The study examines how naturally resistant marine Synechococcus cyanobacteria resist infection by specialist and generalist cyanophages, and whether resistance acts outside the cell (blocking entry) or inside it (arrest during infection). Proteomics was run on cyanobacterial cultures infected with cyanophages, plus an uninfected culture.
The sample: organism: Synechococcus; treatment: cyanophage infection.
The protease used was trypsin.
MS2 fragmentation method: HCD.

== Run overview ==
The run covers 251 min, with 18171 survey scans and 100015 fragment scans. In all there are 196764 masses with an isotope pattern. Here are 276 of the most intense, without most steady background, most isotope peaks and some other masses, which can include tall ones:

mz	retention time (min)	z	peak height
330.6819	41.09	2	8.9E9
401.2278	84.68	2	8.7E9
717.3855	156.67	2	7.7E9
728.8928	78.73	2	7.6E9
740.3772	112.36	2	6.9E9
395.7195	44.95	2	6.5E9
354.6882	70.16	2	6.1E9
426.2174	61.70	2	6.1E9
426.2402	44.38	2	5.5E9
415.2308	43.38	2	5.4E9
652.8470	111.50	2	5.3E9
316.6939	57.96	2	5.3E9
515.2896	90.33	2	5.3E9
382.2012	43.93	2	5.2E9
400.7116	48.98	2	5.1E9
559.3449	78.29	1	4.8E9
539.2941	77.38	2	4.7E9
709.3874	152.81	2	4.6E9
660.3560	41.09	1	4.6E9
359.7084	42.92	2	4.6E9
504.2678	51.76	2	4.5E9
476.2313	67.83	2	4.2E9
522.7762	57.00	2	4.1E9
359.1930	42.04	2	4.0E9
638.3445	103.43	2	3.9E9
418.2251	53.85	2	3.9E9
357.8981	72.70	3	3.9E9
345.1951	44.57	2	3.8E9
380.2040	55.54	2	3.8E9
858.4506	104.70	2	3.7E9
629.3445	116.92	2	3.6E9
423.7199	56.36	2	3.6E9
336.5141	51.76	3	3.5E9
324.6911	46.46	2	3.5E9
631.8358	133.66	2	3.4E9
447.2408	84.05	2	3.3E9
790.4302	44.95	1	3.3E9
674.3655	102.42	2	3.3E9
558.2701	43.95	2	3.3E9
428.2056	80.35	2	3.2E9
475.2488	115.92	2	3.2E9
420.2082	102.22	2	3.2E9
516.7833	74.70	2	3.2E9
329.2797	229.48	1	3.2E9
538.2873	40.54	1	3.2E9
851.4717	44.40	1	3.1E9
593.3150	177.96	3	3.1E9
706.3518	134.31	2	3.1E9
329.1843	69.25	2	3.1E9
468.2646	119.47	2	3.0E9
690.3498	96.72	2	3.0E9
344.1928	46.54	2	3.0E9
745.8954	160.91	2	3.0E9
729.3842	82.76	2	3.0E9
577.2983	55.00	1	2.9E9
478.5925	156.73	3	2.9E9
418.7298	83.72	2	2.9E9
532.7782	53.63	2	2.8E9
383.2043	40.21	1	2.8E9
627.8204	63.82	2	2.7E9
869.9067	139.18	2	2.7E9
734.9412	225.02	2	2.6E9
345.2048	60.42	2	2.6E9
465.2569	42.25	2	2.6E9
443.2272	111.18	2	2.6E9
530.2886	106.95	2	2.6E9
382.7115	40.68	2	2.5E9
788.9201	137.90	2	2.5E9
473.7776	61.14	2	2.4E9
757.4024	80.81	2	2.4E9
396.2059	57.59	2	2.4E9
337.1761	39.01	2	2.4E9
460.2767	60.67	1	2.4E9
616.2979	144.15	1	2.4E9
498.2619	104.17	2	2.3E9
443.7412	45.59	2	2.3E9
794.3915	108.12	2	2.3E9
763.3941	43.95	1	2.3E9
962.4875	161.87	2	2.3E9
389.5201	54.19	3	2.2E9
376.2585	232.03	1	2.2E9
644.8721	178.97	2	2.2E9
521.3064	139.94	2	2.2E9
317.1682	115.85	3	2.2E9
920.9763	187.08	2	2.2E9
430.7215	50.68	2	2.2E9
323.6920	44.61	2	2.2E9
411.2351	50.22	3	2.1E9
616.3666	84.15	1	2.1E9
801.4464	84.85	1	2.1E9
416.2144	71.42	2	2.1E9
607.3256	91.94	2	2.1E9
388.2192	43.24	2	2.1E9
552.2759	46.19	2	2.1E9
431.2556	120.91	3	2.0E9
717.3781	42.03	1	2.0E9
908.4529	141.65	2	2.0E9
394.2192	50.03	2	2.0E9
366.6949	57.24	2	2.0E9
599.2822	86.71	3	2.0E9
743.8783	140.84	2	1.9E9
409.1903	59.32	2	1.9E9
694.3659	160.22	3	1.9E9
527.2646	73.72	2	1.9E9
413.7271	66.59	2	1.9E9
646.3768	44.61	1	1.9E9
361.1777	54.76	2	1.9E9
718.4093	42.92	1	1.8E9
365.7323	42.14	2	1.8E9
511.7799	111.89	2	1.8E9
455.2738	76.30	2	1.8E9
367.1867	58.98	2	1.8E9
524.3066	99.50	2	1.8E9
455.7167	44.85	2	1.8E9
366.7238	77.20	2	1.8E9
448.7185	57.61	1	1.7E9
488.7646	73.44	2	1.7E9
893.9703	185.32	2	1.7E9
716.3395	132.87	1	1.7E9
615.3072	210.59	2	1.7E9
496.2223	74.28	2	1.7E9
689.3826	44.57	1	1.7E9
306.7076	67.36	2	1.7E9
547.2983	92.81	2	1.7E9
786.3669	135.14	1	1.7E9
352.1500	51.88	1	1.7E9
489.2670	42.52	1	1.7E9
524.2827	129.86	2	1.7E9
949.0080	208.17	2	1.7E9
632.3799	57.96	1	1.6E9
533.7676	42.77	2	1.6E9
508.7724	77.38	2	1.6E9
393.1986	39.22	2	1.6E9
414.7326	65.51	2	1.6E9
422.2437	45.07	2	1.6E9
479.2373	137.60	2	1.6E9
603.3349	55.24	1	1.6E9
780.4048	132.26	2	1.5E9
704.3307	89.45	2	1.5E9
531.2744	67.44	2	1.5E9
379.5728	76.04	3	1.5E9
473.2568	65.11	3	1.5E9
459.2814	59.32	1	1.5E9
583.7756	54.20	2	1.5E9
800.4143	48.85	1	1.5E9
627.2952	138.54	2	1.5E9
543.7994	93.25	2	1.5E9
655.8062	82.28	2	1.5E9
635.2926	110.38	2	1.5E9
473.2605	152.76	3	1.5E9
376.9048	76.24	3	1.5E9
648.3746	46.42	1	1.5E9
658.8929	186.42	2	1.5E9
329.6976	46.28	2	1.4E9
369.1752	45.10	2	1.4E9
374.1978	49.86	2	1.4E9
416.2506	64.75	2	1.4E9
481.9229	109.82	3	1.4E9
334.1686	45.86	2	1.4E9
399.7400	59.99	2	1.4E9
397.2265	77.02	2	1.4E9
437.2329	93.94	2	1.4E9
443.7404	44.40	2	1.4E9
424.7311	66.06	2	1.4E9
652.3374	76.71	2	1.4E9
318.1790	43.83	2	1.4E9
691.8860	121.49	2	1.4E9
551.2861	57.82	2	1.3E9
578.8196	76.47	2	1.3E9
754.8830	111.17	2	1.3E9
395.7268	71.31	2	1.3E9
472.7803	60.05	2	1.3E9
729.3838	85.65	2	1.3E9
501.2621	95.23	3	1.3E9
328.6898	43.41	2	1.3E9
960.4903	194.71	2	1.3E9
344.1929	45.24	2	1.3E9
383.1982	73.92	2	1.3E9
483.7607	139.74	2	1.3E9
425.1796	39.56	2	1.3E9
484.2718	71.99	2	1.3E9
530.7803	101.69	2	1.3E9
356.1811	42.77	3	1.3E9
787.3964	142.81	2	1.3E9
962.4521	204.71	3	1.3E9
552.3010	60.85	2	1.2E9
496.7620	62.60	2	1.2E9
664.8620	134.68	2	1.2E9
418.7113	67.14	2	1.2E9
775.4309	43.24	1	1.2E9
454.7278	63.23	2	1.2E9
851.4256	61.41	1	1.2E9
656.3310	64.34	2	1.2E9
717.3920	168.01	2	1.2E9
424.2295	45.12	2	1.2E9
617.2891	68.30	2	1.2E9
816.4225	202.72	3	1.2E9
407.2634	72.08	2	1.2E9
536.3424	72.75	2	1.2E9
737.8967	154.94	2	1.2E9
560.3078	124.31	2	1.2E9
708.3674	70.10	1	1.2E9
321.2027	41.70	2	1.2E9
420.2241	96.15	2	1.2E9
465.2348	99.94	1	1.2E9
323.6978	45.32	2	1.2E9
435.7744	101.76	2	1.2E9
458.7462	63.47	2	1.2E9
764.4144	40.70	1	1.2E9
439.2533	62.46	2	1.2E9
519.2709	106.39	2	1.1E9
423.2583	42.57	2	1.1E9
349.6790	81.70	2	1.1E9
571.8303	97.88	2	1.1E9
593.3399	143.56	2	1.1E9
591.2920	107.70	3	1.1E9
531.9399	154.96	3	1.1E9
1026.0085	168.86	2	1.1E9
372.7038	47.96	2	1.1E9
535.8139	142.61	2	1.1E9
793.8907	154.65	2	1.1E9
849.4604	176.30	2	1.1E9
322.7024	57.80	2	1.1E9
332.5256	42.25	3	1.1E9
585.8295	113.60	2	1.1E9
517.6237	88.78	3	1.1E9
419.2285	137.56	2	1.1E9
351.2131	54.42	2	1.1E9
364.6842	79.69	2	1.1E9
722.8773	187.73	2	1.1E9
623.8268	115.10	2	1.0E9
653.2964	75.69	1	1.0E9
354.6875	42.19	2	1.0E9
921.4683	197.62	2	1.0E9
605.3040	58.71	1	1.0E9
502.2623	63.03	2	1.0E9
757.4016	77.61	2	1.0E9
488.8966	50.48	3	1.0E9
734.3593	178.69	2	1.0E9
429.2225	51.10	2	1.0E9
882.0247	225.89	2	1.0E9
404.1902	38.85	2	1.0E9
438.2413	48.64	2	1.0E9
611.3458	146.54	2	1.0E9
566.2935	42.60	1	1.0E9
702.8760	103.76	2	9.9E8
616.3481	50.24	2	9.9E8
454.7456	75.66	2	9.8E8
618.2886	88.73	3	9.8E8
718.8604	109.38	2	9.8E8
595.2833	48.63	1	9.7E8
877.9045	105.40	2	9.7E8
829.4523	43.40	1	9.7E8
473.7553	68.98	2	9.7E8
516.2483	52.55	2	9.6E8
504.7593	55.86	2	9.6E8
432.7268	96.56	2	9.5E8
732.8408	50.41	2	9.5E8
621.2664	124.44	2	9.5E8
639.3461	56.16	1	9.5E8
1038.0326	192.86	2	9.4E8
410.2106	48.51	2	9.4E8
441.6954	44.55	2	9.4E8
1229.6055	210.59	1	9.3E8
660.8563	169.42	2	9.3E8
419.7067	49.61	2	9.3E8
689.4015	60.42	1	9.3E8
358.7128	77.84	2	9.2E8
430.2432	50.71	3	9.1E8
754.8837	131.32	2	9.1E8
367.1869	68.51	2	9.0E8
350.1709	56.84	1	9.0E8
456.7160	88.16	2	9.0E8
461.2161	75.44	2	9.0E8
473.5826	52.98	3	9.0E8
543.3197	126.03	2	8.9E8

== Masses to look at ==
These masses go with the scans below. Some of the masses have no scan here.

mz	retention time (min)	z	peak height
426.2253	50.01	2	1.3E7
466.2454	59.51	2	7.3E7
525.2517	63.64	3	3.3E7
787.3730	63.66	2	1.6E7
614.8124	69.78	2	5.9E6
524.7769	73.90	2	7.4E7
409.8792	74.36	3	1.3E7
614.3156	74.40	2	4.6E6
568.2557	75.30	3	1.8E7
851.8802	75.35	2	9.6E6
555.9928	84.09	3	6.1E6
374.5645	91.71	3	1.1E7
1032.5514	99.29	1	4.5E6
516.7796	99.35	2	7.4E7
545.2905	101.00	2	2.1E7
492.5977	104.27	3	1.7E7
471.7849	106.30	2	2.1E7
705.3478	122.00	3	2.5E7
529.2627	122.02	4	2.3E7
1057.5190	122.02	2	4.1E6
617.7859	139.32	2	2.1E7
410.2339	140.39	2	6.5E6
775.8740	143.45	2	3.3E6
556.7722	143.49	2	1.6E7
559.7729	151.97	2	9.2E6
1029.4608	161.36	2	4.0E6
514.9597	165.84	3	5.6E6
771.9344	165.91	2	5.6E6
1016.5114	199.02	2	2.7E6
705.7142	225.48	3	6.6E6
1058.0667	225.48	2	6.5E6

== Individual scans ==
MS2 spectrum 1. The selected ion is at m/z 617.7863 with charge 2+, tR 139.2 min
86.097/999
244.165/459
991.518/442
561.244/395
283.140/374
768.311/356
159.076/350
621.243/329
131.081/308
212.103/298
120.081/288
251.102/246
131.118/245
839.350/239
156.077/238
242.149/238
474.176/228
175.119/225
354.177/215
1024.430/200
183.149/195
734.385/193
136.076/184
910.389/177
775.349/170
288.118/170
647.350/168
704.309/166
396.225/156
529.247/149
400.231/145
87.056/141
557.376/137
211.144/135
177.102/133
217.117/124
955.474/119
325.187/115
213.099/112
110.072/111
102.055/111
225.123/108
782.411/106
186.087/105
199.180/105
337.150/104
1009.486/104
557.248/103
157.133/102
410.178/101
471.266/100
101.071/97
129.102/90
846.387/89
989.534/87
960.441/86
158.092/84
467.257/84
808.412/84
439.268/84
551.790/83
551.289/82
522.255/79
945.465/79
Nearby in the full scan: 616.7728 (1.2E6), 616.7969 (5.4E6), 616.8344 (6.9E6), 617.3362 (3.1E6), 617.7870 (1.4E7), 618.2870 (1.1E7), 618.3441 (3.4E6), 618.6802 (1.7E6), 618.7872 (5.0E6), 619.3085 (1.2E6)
Candidate: LPNAAFFGGM[Oxidation]GH, probability 99%
Ion assignments: y1 +H 156.077 | y2 +G 213.099 | y5 +GGM[Oxidation] 474.176 | y6 +F 621.243 | y7 +F 768.311 | y8 +A 839.350 | y9 +A 910.389 | y10 +N 1024.430 | y11(2+) +P 561.244 | b2 +LP 211.144 | b3 +N 325.187 | b4 +A 396.225 | b5 +A 467.257 | y5-64 410.178 | y6-64 557.248 | y8-64 775.349 | y9-64 846.387 | y11-64(2+) 529.247 | a2 183.149 | a5 439.268 | internal-PNA 283.140 | internal-PNAA 354.177 | L/I immonium 86.097 | N immonium 87.056 | H immonium 110.072 | F immonium 120.081

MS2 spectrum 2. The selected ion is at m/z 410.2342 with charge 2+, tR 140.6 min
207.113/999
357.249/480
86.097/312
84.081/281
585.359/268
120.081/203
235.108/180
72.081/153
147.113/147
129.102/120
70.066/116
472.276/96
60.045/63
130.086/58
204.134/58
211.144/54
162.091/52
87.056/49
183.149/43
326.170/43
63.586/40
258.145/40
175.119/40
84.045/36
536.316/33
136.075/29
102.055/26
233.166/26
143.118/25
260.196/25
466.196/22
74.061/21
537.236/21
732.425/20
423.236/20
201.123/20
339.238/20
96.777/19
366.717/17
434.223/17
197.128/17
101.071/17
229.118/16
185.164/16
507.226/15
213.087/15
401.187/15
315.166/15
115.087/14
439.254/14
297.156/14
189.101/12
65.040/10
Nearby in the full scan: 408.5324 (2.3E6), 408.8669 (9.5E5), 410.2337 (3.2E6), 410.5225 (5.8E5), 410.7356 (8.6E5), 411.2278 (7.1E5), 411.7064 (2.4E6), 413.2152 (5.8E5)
Candidate: not identified

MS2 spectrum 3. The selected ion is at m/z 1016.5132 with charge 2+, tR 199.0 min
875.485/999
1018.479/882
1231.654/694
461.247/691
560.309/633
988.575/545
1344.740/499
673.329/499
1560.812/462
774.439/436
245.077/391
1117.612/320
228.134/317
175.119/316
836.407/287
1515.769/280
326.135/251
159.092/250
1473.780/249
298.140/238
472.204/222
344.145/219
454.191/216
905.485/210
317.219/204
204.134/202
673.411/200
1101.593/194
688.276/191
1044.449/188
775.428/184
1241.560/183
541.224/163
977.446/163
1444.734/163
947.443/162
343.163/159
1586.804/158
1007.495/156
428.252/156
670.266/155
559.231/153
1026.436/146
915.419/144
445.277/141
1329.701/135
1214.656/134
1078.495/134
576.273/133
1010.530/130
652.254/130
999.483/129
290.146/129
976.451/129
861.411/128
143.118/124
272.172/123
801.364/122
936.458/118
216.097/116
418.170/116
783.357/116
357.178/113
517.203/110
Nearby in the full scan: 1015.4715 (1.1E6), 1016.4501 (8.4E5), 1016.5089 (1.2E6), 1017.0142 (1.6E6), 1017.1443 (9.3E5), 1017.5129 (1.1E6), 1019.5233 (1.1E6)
Candidate: no peptide assigned

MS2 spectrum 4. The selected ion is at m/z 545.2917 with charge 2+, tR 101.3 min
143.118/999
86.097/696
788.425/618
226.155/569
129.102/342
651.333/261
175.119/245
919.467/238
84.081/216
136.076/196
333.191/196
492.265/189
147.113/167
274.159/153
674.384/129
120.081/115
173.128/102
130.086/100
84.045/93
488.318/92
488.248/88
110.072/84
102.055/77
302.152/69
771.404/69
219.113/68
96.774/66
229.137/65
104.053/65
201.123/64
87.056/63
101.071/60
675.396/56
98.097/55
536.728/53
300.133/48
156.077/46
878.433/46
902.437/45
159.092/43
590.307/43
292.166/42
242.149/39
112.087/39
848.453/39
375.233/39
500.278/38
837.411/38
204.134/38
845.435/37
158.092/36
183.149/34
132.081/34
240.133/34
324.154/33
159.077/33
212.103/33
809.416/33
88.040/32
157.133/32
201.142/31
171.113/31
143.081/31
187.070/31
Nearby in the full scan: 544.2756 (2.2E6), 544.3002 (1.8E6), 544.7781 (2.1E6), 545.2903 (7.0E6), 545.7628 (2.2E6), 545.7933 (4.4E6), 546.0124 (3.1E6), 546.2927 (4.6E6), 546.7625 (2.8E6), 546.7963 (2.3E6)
Candidate: [Carbamidomethyl]-LMNGEITVR, probability 85%; something else, probability 15%
Ion assignments: y1 +R 175.119 | y3 +TV 375.233 | y4 +I 488.318 | y6 +GE 674.384 | y7 +N 788.425 | y8 +M 919.467 | b1 +[Carbamidomethyl]-L 171.113 | b2 +M 302.152 | y1-17 158.092 | y7-17 771.404 | y8-17 902.437 | a1 143.118 | a2 274.159 | internal-GE-28 159.077 | internal-TV-28 173.128 | internal-GE 187.070 | internal-TV 201.123 | E-18 immonium 84.045 | L/I immonium 86.097 | N immonium 87.056 | E immonium 102.055 | M immonium 104.053 | R-17 immonium 112.087

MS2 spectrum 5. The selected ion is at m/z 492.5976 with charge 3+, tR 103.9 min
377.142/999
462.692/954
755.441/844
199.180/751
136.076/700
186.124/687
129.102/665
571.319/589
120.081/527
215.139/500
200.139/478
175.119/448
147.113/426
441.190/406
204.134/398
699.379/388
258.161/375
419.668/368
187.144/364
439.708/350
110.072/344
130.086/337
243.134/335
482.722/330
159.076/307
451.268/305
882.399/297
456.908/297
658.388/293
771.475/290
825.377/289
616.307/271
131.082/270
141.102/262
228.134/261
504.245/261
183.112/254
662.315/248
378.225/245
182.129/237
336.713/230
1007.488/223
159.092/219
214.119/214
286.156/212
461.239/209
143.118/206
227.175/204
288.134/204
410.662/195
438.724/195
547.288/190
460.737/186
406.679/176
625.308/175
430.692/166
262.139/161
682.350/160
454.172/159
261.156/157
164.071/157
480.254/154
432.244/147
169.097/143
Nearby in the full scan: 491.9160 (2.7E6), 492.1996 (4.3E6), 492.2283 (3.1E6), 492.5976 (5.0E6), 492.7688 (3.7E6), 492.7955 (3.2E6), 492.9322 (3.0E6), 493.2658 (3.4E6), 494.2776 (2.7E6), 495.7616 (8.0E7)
Candidate: LLELTC[Carbamidomethyl]EK[Carbamidomethyl]VEGK, probability 25%; LLELTC[Carbamidomethyl]E[Carbamidomethyl]KVEGK, probability 15%; something else, probability 60%
Ion assignments under the best match: y1 +K 147.113 | y2 +G 204.134 | y4 +VE 432.244 | y8 1007.488 | y8(2+) 504.245 | y10(2+) +EL 625.308 | b2 +LL 227.175 | y1-18 129.102 | y1-17 130.086 | y2-18 186.124 | y10-18(2+) 616.307 | a2 199.180

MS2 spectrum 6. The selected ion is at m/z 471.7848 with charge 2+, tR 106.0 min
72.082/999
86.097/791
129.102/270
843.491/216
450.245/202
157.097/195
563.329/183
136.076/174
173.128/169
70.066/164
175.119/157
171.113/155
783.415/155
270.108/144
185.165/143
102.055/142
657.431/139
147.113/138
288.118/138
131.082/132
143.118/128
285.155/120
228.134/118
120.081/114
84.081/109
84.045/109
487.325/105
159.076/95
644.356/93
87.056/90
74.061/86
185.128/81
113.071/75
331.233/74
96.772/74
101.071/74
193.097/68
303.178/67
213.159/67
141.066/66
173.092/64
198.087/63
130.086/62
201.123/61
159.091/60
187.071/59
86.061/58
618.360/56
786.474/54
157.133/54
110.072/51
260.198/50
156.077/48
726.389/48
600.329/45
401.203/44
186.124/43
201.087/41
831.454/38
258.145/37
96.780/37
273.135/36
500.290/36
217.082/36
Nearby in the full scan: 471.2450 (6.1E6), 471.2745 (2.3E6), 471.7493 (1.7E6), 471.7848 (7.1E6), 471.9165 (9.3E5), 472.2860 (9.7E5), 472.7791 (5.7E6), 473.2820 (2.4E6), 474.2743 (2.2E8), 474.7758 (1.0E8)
Candidate: VGEGLGVAIK, probability 99%
Ion assignments: y1 +K 147.113 | y2 +I 260.198 | y3 +A 331.233 | y5 +GV 487.325 | y7 +GL 657.431 | y8 +E 786.474 | y9 +G 843.491 | b2 +VG 157.097 | y1-17 130.086 | a2 129.102 | a3 258.145 | internal-GL-28 143.118 | internal-AI-28 157.133 | internal-GL 171.113 | internal-AI 185.128 | internal-GE 187.071 | internal-GLG 228.134 | V immonium 72.082 | E-18 immonium 84.045 | K-17 immonium 84.081 | L/I immonium 86.097 | E immonium 102.055
Likely interfering peptide: GTGYLFQR, 2+, precursor 471.25. Ions: b2 159.076 | y1 175.119 | y2 303.178 | y3 450.245 | y4 563.329 | y5 726.389 | y6 783.415

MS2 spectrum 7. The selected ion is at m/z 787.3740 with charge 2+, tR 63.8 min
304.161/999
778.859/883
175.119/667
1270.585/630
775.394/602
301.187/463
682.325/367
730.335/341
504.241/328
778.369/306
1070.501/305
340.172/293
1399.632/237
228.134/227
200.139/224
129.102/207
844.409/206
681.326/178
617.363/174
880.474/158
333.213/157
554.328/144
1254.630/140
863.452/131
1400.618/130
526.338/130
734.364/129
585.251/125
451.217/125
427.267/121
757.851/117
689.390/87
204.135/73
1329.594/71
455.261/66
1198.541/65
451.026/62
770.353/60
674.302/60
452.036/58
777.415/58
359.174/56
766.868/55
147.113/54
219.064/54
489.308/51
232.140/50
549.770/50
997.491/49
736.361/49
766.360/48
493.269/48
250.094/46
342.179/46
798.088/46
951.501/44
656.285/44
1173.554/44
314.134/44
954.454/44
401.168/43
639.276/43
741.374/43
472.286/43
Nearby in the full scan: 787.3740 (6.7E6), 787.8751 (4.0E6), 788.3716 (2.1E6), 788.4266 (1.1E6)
Candidate: NLMQNSRPEAEER, probability 99%
Ion assignments: y1 +R 175.119 | y2 +E 304.161 | y4 +AE 504.241 | y6 +PE 730.335 | b2 +NL 228.134 | b3 +M 359.174 | b7 844.409 | b9 +PE 1070.501 | b11 +AE 1270.585 | b12 +E 1399.632 | y10-17 1198.541 | y11-17 1329.594 | a2 200.139 | p-18(2+) 778.369 | p-17(2+) 778.859

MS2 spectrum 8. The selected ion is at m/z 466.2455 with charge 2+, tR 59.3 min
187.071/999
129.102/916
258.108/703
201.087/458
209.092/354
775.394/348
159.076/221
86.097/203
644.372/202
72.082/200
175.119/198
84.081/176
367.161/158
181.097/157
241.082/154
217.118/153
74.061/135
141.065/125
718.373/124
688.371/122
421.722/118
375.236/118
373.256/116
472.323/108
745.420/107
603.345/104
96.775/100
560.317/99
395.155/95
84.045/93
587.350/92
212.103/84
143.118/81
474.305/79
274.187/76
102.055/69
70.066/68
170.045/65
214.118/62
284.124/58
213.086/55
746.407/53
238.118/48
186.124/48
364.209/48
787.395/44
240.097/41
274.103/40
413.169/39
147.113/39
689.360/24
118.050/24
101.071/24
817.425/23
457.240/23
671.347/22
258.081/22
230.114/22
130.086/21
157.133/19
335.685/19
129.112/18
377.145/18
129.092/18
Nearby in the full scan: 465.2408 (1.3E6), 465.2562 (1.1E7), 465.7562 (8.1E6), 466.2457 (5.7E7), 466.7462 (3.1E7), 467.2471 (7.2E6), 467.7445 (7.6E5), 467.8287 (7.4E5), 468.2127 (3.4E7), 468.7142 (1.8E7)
Candidate: ADTGDVVVR, probability 99%
Ion assignments: y1 +R 175.119 | y2 +V 274.187 | y3 +V 373.256 | y4 +V 472.323 | y5 +D 587.350 | y6 +G 644.372 | y7 +T 745.420 | b2 +AD 187.071 | y7-18(2+) 364.209 | y8-18(2+) 421.722 | a2 159.076 | p-18(2+) 457.240 | internal-DTG 274.103 | V immonium 72.082 | T immonium 74.061 | R immonium 129.112

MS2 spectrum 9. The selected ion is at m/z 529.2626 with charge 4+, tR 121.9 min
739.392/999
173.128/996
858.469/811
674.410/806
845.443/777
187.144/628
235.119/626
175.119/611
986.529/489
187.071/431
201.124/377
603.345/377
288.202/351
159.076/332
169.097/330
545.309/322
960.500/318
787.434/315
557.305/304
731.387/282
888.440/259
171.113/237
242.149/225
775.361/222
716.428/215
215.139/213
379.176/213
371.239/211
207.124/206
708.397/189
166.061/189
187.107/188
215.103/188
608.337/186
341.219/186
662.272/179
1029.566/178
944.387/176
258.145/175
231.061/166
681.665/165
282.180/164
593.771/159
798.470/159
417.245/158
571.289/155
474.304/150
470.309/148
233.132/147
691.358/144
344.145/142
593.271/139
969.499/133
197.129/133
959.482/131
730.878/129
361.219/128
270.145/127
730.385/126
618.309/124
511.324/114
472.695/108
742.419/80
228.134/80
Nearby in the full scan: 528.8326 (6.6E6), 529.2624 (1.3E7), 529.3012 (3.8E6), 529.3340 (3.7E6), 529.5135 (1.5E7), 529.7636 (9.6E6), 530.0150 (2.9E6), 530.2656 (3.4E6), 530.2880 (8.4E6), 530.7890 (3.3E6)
Candidate: ADDTPHPSGHIQALEQEIR, probability 99%
Ion assignments: y1 +R 175.119 | y2 +I 288.202 | y3 +E 417.245 | y4 +Q 545.309 | y6 +LE 787.434 | y7 +A 858.469 | y8 +Q 986.529 | y13(2+) 739.392 | y18(3+) 681.665 | b2 +AD 187.071 | y8-17 969.499 | y13-18(2+) 730.385 | y13-17(2+) 730.878 | a2 159.076 | internal-HPSG 379.176

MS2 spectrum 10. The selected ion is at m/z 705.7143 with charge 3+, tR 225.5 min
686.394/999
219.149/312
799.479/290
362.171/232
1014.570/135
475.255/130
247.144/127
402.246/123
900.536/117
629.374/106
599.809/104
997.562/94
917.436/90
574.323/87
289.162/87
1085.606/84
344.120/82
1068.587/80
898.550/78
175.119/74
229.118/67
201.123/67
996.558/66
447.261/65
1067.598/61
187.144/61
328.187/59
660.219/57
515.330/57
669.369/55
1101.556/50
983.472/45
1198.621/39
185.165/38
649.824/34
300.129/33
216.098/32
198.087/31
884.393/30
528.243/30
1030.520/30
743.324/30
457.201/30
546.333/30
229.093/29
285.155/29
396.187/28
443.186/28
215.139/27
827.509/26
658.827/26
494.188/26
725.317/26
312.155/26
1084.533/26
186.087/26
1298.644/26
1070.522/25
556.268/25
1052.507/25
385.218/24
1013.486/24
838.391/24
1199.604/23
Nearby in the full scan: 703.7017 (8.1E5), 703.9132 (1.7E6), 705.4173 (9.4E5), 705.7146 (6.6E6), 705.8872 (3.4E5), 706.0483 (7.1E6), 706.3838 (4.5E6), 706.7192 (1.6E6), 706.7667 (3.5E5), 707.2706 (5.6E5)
Candidate: FVDLVNNDLANTIGNLLNR, probability 99%
Ion assignments: y1 +R 175.119 | y2 +N 289.162 | y3 +L 402.246 | y4 +L 515.330 | y5 +N 629.374 | y6 +G 686.394 | y7 +I 799.479 | y9 +NT 1014.570 | y10 +A 1085.606 | b2 +FV 247.144 | b3 +D 362.171 | b4 +L 475.255 | b5 +V 574.323 | b8 +NND 917.436 | b9 +L 1030.520 | b10 +A 1101.556 | y3-17 385.218 | y6-17 669.369 | y9-18 996.558 | y10-18 1067.598 | y10-17 1068.587 | b9-17 1013.486 | b10-17 1084.533 | b12-18 1298.644 | a2 219.149 | a4 447.261 | internal-AN 186.087 | internal-TI-28 187.144 | internal-NT-18 198.087 | internal-DL-28 201.123 | internal-TI 215.139 | internal-NT 216.098 | internal-NN 229.093 | internal-DL 229.118 | internal-IGN 285.155 | internal-VDL 328.187 | internal-NND 344.120 | internal-VNND 443.186 | internal-NNDL 457.201

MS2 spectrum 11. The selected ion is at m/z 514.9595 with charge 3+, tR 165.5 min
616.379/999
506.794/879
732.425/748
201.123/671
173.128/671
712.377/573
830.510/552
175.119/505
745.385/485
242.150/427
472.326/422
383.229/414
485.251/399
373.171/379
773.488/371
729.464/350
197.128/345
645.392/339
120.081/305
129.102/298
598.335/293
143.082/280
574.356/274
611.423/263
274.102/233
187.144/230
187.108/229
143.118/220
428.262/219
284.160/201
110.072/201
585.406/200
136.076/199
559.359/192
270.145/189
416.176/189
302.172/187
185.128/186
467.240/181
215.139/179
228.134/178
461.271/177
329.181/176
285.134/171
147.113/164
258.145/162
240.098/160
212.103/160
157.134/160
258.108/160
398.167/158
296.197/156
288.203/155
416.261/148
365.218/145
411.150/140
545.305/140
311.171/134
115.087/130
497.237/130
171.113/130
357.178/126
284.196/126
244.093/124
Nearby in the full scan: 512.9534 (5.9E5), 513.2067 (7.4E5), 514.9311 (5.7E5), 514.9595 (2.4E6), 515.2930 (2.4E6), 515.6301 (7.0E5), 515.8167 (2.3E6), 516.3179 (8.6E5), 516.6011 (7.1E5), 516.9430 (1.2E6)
Candidate: HFTVLNVSALNSLK, probability 99%
Ion assignments: y1 +K 147.113 | y4 +NSL 461.271 | y5 +L 574.356 | y6 +A 645.392 | y7 +S 732.425 | b2 +HF 285.134 | b4 +TV 485.251 | b5 +L 598.335 | b6 +N 712.377 | y1-18 129.102 | b4-18 467.240 | internal-VSA 258.145 | H immonium 110.072 | F immonium 120.081

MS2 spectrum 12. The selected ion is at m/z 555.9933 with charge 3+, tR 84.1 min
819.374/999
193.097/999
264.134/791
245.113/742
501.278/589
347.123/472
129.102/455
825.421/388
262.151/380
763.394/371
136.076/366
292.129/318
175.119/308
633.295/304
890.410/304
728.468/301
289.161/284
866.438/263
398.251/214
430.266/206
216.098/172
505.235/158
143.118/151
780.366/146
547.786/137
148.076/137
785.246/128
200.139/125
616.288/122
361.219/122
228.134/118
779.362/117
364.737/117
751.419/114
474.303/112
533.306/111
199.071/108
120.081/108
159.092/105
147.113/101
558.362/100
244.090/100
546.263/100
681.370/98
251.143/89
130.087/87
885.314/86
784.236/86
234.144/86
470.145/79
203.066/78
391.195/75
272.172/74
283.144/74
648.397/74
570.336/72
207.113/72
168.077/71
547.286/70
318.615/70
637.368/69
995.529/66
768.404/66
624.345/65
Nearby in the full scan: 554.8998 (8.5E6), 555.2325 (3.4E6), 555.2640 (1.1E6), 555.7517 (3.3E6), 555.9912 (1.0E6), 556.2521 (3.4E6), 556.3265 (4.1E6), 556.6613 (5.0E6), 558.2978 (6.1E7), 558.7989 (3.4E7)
Candidate: RQIPEGSGIGIKPVSK, probability 90%
Ion assignments: y1 +K 147.113 | y2 +S 234.144 | y4 +PV 430.266 | y5 +K 558.362 | y7 +GI 728.468 | y7(2+) 364.737 | b3 +RQI 398.251 | b5 +PE 624.345 | b6 +G 681.370 | b7 +S 768.404 | b8 +G 825.421 | b10 +IG 995.529 | y1-18 129.102 | y1-17 130.087 | b15-18(2+) 751.419

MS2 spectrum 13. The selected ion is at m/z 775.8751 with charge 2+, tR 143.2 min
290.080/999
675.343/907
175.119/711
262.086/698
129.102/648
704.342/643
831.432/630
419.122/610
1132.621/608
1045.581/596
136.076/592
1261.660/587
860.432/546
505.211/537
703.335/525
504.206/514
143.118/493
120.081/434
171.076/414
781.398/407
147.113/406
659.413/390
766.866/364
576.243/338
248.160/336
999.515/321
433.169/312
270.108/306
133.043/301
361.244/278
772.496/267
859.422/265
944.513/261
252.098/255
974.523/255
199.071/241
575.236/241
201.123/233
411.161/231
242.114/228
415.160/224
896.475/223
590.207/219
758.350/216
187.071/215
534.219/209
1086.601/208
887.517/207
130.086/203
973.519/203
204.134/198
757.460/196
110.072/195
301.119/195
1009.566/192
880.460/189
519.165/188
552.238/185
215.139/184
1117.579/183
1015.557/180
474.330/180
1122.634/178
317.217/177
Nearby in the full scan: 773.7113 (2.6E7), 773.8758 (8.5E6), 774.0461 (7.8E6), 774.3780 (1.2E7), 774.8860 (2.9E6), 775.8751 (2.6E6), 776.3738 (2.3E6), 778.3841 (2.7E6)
Candidate: C[Carbamidomethyl]EESGTDLGQLLTK, probability 99%
Ion assignments: y1 +K 147.113 | y2 +T 248.160 | y3 +L 361.244 | y4 +L 474.330 | y6 +GQ 659.413 | y7 +L 772.496 | y8 +D 887.517 | y10 +GT 1045.581 | y11 +S 1132.621 | y12 +E 1261.660 | b2 +C[Carbamidomethyl]E 290.080 | b3 +E 419.122 | y1-18 129.102 | y1-17 130.086 | a1 133.043 | a2 262.086 | p-18(2+) 766.866

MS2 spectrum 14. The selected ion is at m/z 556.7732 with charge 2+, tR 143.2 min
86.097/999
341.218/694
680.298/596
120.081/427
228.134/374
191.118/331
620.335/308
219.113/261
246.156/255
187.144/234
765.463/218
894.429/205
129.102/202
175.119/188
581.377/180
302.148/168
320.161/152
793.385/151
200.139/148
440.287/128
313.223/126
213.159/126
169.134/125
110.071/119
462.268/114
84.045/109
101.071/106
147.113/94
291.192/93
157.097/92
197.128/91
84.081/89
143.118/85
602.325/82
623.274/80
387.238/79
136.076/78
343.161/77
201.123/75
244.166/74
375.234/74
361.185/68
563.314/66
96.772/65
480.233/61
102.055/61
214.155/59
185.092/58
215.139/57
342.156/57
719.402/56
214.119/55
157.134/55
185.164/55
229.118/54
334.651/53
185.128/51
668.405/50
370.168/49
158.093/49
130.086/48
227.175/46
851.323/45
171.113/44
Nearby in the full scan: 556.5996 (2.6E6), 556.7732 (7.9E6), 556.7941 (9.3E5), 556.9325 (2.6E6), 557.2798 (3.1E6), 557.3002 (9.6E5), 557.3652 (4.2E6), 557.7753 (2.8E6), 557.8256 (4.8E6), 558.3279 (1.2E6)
Candidate: AFTIGFDDAR, probability 99%
Ion assignments: y1 +R 175.119 | y2 +A 246.156 | y3 +D 361.185 | y5 +FD 623.274 | y6 +G 680.298 | y7 +I 793.385 | y8 +T 894.429 | b2 +AF 219.113 | b3 +T 320.161 | y1-17 158.093 | b3-18 302.148 | a2 191.118 | internal-IG-28 143.118 | internal-IG 171.113 | internal-TI-28 187.144 | internal-TI-18 197.128 | internal-TI 215.139 | L/I immonium 86.097 | F immonium 120.081

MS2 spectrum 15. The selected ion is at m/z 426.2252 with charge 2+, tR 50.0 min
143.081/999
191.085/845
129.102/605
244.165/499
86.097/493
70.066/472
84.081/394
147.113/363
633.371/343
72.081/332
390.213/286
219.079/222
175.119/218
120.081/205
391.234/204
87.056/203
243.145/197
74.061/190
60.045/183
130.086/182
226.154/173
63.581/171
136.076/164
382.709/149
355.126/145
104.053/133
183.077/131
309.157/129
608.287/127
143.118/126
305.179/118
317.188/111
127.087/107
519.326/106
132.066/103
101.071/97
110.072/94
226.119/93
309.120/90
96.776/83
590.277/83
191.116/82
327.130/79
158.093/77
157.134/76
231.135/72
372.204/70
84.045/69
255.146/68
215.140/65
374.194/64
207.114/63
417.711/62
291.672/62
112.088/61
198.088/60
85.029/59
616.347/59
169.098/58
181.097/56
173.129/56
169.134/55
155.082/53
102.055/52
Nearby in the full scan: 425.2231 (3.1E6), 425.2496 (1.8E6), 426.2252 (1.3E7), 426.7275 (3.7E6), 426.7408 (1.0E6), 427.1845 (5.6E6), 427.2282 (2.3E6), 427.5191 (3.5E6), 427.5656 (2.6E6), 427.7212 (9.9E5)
Candidate: SMNKFPK, probability 99%
Ion assignments: y1 +K 147.113 | y2 +P 244.165 | y3 +F 391.234 | y4 +K 519.326 | y5 +N 633.371 | y5(2+) 317.188 | y6(2+) +M 382.709 | b2 +SM 219.079 | b5 +NKF 608.287 | y1-18 129.102 | y1-17 130.086 | y2-18 226.154 | y5-17 616.347 | y6-17(2+) 374.194 | b5-18 590.277 | a1 60.045 | a2 191.085 | p-17(2+) 417.711 | internal-NKF 390.213 | P immonium 70.066 | K-17 immonium 84.081 | N immonium 87.056 | M immonium 104.053 | F immonium 120.081

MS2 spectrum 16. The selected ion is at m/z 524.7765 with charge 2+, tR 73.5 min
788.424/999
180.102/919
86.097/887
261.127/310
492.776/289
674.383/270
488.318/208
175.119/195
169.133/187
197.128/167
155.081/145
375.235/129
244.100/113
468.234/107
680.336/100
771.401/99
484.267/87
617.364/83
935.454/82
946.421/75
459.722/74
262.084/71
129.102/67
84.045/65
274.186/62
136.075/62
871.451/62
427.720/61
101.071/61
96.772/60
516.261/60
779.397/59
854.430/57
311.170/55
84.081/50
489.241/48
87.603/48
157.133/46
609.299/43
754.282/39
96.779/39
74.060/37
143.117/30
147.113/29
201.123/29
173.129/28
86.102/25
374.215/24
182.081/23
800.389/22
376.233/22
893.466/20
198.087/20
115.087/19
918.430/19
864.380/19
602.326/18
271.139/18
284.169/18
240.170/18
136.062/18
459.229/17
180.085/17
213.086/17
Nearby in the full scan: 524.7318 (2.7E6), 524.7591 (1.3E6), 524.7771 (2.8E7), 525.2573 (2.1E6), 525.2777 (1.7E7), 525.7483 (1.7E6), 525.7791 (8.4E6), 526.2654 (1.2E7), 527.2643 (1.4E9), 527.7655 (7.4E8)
Compared with scan 4, this peptide measures about 41.03 Da lighter. Shared peaks include scan 4's y1, y3, y4, y6 and y7. Moved by the same mass: that scan's b2 to 261.127.
Candidate: LM[Oxidation]NGEITVR, probability 99%
Ion assignments: y1 +R 175.119 | y2 +V 274.186 | y3 +T 375.235 | y4 +I 488.318 | y5 +E 617.364 | y6 +G 674.383 | y7 +N 788.424 | y8 +M[Oxidation] 935.454 | y8(2+) 468.234 | b2 +LM[Oxidation] 261.127 | y7-17 771.401 | y8-17 918.430 | y8-18(2+) 459.229 | y8-17(2+) 459.722 | b2-64 197.128 | b3-64 311.170 | p-64(2+) 492.776 | p-17(2+) 516.261 | internal-TV-28 173.129 | internal-TV 201.123 | internal-M[Oxidation]N 262.084 | T immonium 74.060 | E-18 immonium 84.045 | L/I immonium 86.097

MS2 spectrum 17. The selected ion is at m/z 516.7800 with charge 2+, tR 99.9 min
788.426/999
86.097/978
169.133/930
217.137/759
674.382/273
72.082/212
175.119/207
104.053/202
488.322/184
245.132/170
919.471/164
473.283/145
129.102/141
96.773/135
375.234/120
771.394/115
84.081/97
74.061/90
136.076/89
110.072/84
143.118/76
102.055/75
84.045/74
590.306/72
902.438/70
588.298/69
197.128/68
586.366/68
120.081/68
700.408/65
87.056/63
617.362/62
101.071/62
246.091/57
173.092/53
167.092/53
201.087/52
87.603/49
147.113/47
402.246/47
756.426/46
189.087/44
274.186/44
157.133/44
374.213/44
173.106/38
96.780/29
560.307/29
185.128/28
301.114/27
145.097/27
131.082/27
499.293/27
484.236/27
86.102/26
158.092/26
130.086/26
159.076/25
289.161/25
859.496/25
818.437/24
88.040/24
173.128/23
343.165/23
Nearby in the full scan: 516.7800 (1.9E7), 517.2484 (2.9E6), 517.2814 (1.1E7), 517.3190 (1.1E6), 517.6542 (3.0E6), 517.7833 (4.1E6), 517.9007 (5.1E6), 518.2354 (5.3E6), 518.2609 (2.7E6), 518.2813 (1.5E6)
Relative to scan 4, this peptide measures about 57.02 Da lighter. Shared peaks include scan 4's y1, y3, y4, y6, y7 and y8. Shifted by that mass: that scan's b2 to 245.132.
Candidate: LMNGEITVR, probability 99%
Ion assignments: y1 +R 175.119 | y2 +V 274.186 | y3 +T 375.234 | y4 +I 488.322 | y5 +E 617.362 | y6 +G 674.382 | y7 +N 788.426 | y8 +M 919.471 | b2 +LM 245.132 | y1-17 158.092 | y7-17 771.394 | y8-17 902.438 | a2 217.137 | internal-MN 246.091 | internal-NGE 301.114 | V immonium 72.082 | T immonium 74.061 | E-18 immonium 84.045 | L/I immonium 86.097 | N immonium 87.056 | E immonium 102.055 | M immonium 104.053

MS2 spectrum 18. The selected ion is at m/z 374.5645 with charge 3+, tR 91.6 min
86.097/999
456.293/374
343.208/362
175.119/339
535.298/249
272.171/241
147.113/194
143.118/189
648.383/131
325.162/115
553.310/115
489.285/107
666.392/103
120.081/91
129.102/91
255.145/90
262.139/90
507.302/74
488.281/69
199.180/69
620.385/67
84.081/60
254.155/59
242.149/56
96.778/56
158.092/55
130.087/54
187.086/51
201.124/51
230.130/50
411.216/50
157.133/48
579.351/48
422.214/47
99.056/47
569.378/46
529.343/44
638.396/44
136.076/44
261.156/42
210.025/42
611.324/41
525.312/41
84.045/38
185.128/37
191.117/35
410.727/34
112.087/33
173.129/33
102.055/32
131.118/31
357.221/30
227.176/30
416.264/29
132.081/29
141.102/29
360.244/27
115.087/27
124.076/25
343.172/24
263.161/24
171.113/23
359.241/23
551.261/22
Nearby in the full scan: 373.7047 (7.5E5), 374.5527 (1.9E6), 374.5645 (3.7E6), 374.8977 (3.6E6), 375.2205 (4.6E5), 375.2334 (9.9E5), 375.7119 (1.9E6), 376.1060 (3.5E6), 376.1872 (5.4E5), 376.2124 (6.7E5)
Candidate: EGRPLLIAPR, probability 99%
Ion assignments: y1 +R 175.119 | y2 +P 272.171 | y3 +A 343.208 | y4 +I 456.293 | y5 +L 569.378 | b3 +EGR 343.172 | b5 +PL 553.310 | b6 +L 666.392 | y1-17 158.092 | y2-17 255.145 | b3-18 325.162 | b4-18 422.214 | b5-18 535.298 | b6-18 648.383 | a1 102.055 | a5 525.312 | a6 638.396 | internal-IA-28 157.133 | internal-IA 185.128 | internal-LL-28 199.180 | internal-LL 227.176 | E-18 immonium 84.045 | L/I immonium 86.097 | R-17 immonium 112.087

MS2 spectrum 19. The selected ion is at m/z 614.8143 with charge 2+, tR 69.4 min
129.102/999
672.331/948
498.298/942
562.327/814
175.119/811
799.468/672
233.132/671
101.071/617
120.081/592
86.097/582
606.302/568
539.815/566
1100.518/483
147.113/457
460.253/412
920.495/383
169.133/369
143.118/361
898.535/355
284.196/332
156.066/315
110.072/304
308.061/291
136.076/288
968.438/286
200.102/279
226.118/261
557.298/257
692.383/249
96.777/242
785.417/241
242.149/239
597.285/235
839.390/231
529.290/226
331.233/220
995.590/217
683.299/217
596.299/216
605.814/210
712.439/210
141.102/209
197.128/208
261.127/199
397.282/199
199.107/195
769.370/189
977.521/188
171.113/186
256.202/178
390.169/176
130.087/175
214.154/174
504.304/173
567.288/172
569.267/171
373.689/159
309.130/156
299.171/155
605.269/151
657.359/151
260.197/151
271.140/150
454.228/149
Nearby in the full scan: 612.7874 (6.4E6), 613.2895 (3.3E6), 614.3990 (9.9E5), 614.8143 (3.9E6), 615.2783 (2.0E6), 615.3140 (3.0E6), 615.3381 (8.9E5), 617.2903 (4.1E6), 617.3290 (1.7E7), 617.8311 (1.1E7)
Candidate: KGEELPDGVER, probability 99%
Ion assignments: y1 +R 175.119 | y4 +GVE 460.253 | y6 +PD 672.331 | y7 +L 785.417 | y10 +GEE 1100.518 | b5 557.298 | b7 +PD 769.370 | b9-18(2+) 454.228 | p-18(2+) 605.814 | p-17(2+) 606.302 | L/I immonium 86.097

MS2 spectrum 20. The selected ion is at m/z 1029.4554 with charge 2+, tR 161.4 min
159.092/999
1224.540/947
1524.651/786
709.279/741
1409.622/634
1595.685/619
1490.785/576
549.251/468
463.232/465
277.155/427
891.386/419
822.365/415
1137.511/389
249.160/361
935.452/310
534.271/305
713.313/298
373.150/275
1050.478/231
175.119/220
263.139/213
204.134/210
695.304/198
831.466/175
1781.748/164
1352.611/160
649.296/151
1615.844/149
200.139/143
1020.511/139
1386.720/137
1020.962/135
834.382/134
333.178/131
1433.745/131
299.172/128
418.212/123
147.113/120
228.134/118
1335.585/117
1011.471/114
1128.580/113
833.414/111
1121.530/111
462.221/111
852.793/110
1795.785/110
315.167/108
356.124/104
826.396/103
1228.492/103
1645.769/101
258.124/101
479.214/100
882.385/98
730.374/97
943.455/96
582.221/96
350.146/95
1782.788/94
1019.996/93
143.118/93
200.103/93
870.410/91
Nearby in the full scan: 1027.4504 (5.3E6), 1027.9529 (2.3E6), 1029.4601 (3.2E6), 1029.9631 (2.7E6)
Candidate: LYWADGQSSDLLC[Carbamidomethyl]SEEGK, probability 99%
Ion assignments: y1 +K 147.113 | y2 +G 204.134 | y3 +E 333.178 | y4 +E 462.221 | y5 +S 549.251 | y6 +C[Carbamidomethyl] 709.279 | y7 +L 822.365 | y8 +L 935.452 | y9 +D 1050.478 | y10 +S 1137.511 | y11 +S 1224.540 | y12 +Q 1352.611 | y13 +G 1409.622 | y14 +D 1524.651 | y15 +A 1595.685 | y16(2+) +W 891.386 | b2 +LY 277.155 | b3 +W 463.232 | b4 +A 534.271 | b5 +D 649.296 | b7 +GQ 834.382 | y3-18 315.167 | y12-17 1335.585 | y16-18(2+) 882.385 | a2 249.160 | internal-WA 258.124 | internal-WAD 373.150 | W immonium 159.092

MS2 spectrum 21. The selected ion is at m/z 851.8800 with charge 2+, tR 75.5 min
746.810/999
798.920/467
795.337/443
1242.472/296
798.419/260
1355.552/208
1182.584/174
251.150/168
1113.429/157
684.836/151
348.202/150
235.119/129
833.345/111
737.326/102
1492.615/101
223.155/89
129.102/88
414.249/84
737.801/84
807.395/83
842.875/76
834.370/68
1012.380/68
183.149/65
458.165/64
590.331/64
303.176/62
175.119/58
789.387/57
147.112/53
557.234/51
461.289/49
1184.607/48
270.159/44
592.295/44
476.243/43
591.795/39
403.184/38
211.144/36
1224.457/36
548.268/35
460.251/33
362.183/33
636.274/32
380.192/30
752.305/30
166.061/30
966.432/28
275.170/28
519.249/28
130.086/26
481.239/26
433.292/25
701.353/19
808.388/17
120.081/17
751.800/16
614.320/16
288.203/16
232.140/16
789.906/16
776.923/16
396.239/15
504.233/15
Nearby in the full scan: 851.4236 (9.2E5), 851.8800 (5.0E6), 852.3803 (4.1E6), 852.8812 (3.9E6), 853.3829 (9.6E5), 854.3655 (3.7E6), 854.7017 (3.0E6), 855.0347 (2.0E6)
Candidate: IPHLETC[Carbamidomethyl]DTC[Carbamidomethyl]GGSGAK, probability 99%
Ion assignments: y1 +K 147.112 | y3 +GA 275.170 | y6 +GGS 476.243 | y7 +C[Carbamidomethyl] 636.274 | y8 +T 737.326 | y10 +C[Carbamidomethyl]D 1012.380 | y11 +T 1113.429 | y12 +E 1242.472 | y13 +L 1355.552 | y14 +H 1492.615 | y14(2+) 746.810 | y15(2+) +P 795.337 | b2 +IP 211.144 | b3 +H 348.202 | b4 +L 461.289 | b5 +E 590.331 | b8 +TC[Carbamidomethyl]D 966.432 | y1-18 129.102 | y1-17 130.086 | y12-18 1224.457 | y14-18(2+) 737.801 | a2 183.149 | a4 433.292 | p-18(2+) 842.875 | internal-HL-28 223.155 | internal-PH 235.119 | internal-HL 251.150 | internal-HLE-18 362.183 | internal-HLE 380.192 | internal-HLET 481.239

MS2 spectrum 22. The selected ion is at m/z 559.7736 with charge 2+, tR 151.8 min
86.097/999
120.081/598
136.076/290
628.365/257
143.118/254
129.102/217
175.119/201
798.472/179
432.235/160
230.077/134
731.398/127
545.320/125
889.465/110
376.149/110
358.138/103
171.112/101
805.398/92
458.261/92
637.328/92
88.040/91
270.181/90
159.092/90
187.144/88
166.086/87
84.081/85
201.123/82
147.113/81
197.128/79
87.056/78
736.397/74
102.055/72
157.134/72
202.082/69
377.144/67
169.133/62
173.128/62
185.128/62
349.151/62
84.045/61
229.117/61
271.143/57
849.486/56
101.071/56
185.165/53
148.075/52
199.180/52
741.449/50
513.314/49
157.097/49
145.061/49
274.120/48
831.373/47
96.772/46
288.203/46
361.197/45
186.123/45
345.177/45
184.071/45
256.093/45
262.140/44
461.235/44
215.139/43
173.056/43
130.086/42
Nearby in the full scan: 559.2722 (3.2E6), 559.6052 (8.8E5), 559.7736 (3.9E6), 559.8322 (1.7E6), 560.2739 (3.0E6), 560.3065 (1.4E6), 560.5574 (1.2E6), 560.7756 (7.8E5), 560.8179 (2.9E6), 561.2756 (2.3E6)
Candidate: NDGTWIAWR, probability 99%
Ion assignments: y1 +R 175.119 | y2 +W 361.197 | y3 +A 432.235 | y4 +I 545.320 | y5 +W 731.398 | y7 +GT 889.465 | b2 +ND 230.077 | a1 87.056 | a2 202.082 | L/I immonium 86.097 | D immonium 88.040 | W immonium 159.092
Likely interfering peptide: GLVLVFTGQGK, 2+, precursor 559.83. Ions: y1 147.113 | b2 171.112 | b3 270.181 | y6 637.328 | y7 736.397 | y8 849.486

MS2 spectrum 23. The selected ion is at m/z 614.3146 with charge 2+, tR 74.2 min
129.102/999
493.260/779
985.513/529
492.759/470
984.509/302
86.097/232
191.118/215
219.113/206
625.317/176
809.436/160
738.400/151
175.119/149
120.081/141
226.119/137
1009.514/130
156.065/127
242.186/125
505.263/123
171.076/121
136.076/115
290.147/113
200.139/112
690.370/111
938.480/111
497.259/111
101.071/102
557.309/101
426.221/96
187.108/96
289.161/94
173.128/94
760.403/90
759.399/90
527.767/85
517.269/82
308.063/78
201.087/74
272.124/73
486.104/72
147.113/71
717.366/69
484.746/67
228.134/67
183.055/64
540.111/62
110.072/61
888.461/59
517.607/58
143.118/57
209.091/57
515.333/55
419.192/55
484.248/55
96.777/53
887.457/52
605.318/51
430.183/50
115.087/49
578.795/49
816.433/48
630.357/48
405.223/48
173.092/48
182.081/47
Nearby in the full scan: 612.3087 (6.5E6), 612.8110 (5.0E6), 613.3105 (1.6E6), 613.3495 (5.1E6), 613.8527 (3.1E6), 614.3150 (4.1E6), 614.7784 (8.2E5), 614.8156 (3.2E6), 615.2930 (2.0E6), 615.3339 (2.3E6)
Candidate: AFAEAIQAHGGR, probability 99%
Ion assignments: y1 +R 175.119 | y3 +GG 289.161 | y4 +H 426.221 | y5 +A 497.259 | y6 +Q 625.317 | y7 +I 738.400 | y8 +A 809.436 | y8(2+) 405.223 | y9 +E 938.480 | y10 +A 1009.514 | y10(2+) 505.263 | y11(2+) +F 578.795 | b2 +AF 219.113 | b3 +A 290.147 | b4 +E 419.192 | a2 191.118 | internal-AEA 272.124 | L/I immonium 86.097 | Q immonium 101.071 | H immonium 110.072 | F immonium 120.081

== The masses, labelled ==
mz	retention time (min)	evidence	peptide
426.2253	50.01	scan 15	SMNKFPK
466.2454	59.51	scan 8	ADTGDVVVR
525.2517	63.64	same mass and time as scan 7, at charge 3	NLMQNSRPEAEER
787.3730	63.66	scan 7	NLMQNSRPEAEER
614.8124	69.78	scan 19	KGEELPDGVER
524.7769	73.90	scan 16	LM[Oxidation]NGEITVR
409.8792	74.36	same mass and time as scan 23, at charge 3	AFAEAIQAHGGR
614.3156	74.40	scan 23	AFAEAIQAHGGR
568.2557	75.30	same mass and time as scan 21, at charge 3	IPHLETC[Carbamidomethyl]DTC[Carbamidomethyl]GGSGAK
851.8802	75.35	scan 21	IPHLETC[Carbamidomethyl]DTC[Carbamidomethyl]GGSGAK
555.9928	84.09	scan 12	RQIPEGSGIGIKPVSK
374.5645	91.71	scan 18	EGRPLLIAPR
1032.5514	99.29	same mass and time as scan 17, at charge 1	LMNGEITVR
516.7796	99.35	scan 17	LMNGEITVR
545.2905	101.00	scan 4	[Carbamidomethyl]-LMNGEITVR
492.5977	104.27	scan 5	LLELTC[Carbamidomethyl]EK[Carbamidomethyl]VEGK (only a guess)
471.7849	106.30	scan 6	VGEGLGVAIK
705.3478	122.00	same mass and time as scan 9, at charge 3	ADDTPHPSGHIQALEQEIR
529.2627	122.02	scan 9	ADDTPHPSGHIQALEQEIR
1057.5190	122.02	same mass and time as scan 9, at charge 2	ADDTPHPSGHIQALEQEIR
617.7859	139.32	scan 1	LPNAAFFGGM[Oxidation]GH
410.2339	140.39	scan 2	not assigned
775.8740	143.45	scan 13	C[Carbamidomethyl]EESGTDLGQLLTK
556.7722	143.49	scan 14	AFTIGFDDAR
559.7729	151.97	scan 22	NDGTWIAWR
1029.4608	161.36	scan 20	LYWADGQSSDLLC[Carbamidomethyl]SEEGK
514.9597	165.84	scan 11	HFTVLNVSALNSLK
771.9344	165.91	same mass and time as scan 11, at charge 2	HFTVLNVSALNSLK
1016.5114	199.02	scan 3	not assigned
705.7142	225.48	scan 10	FVDLVNNDLANTIGNLLNR
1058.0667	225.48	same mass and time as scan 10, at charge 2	FVDLVNNDLANTIGNLLNR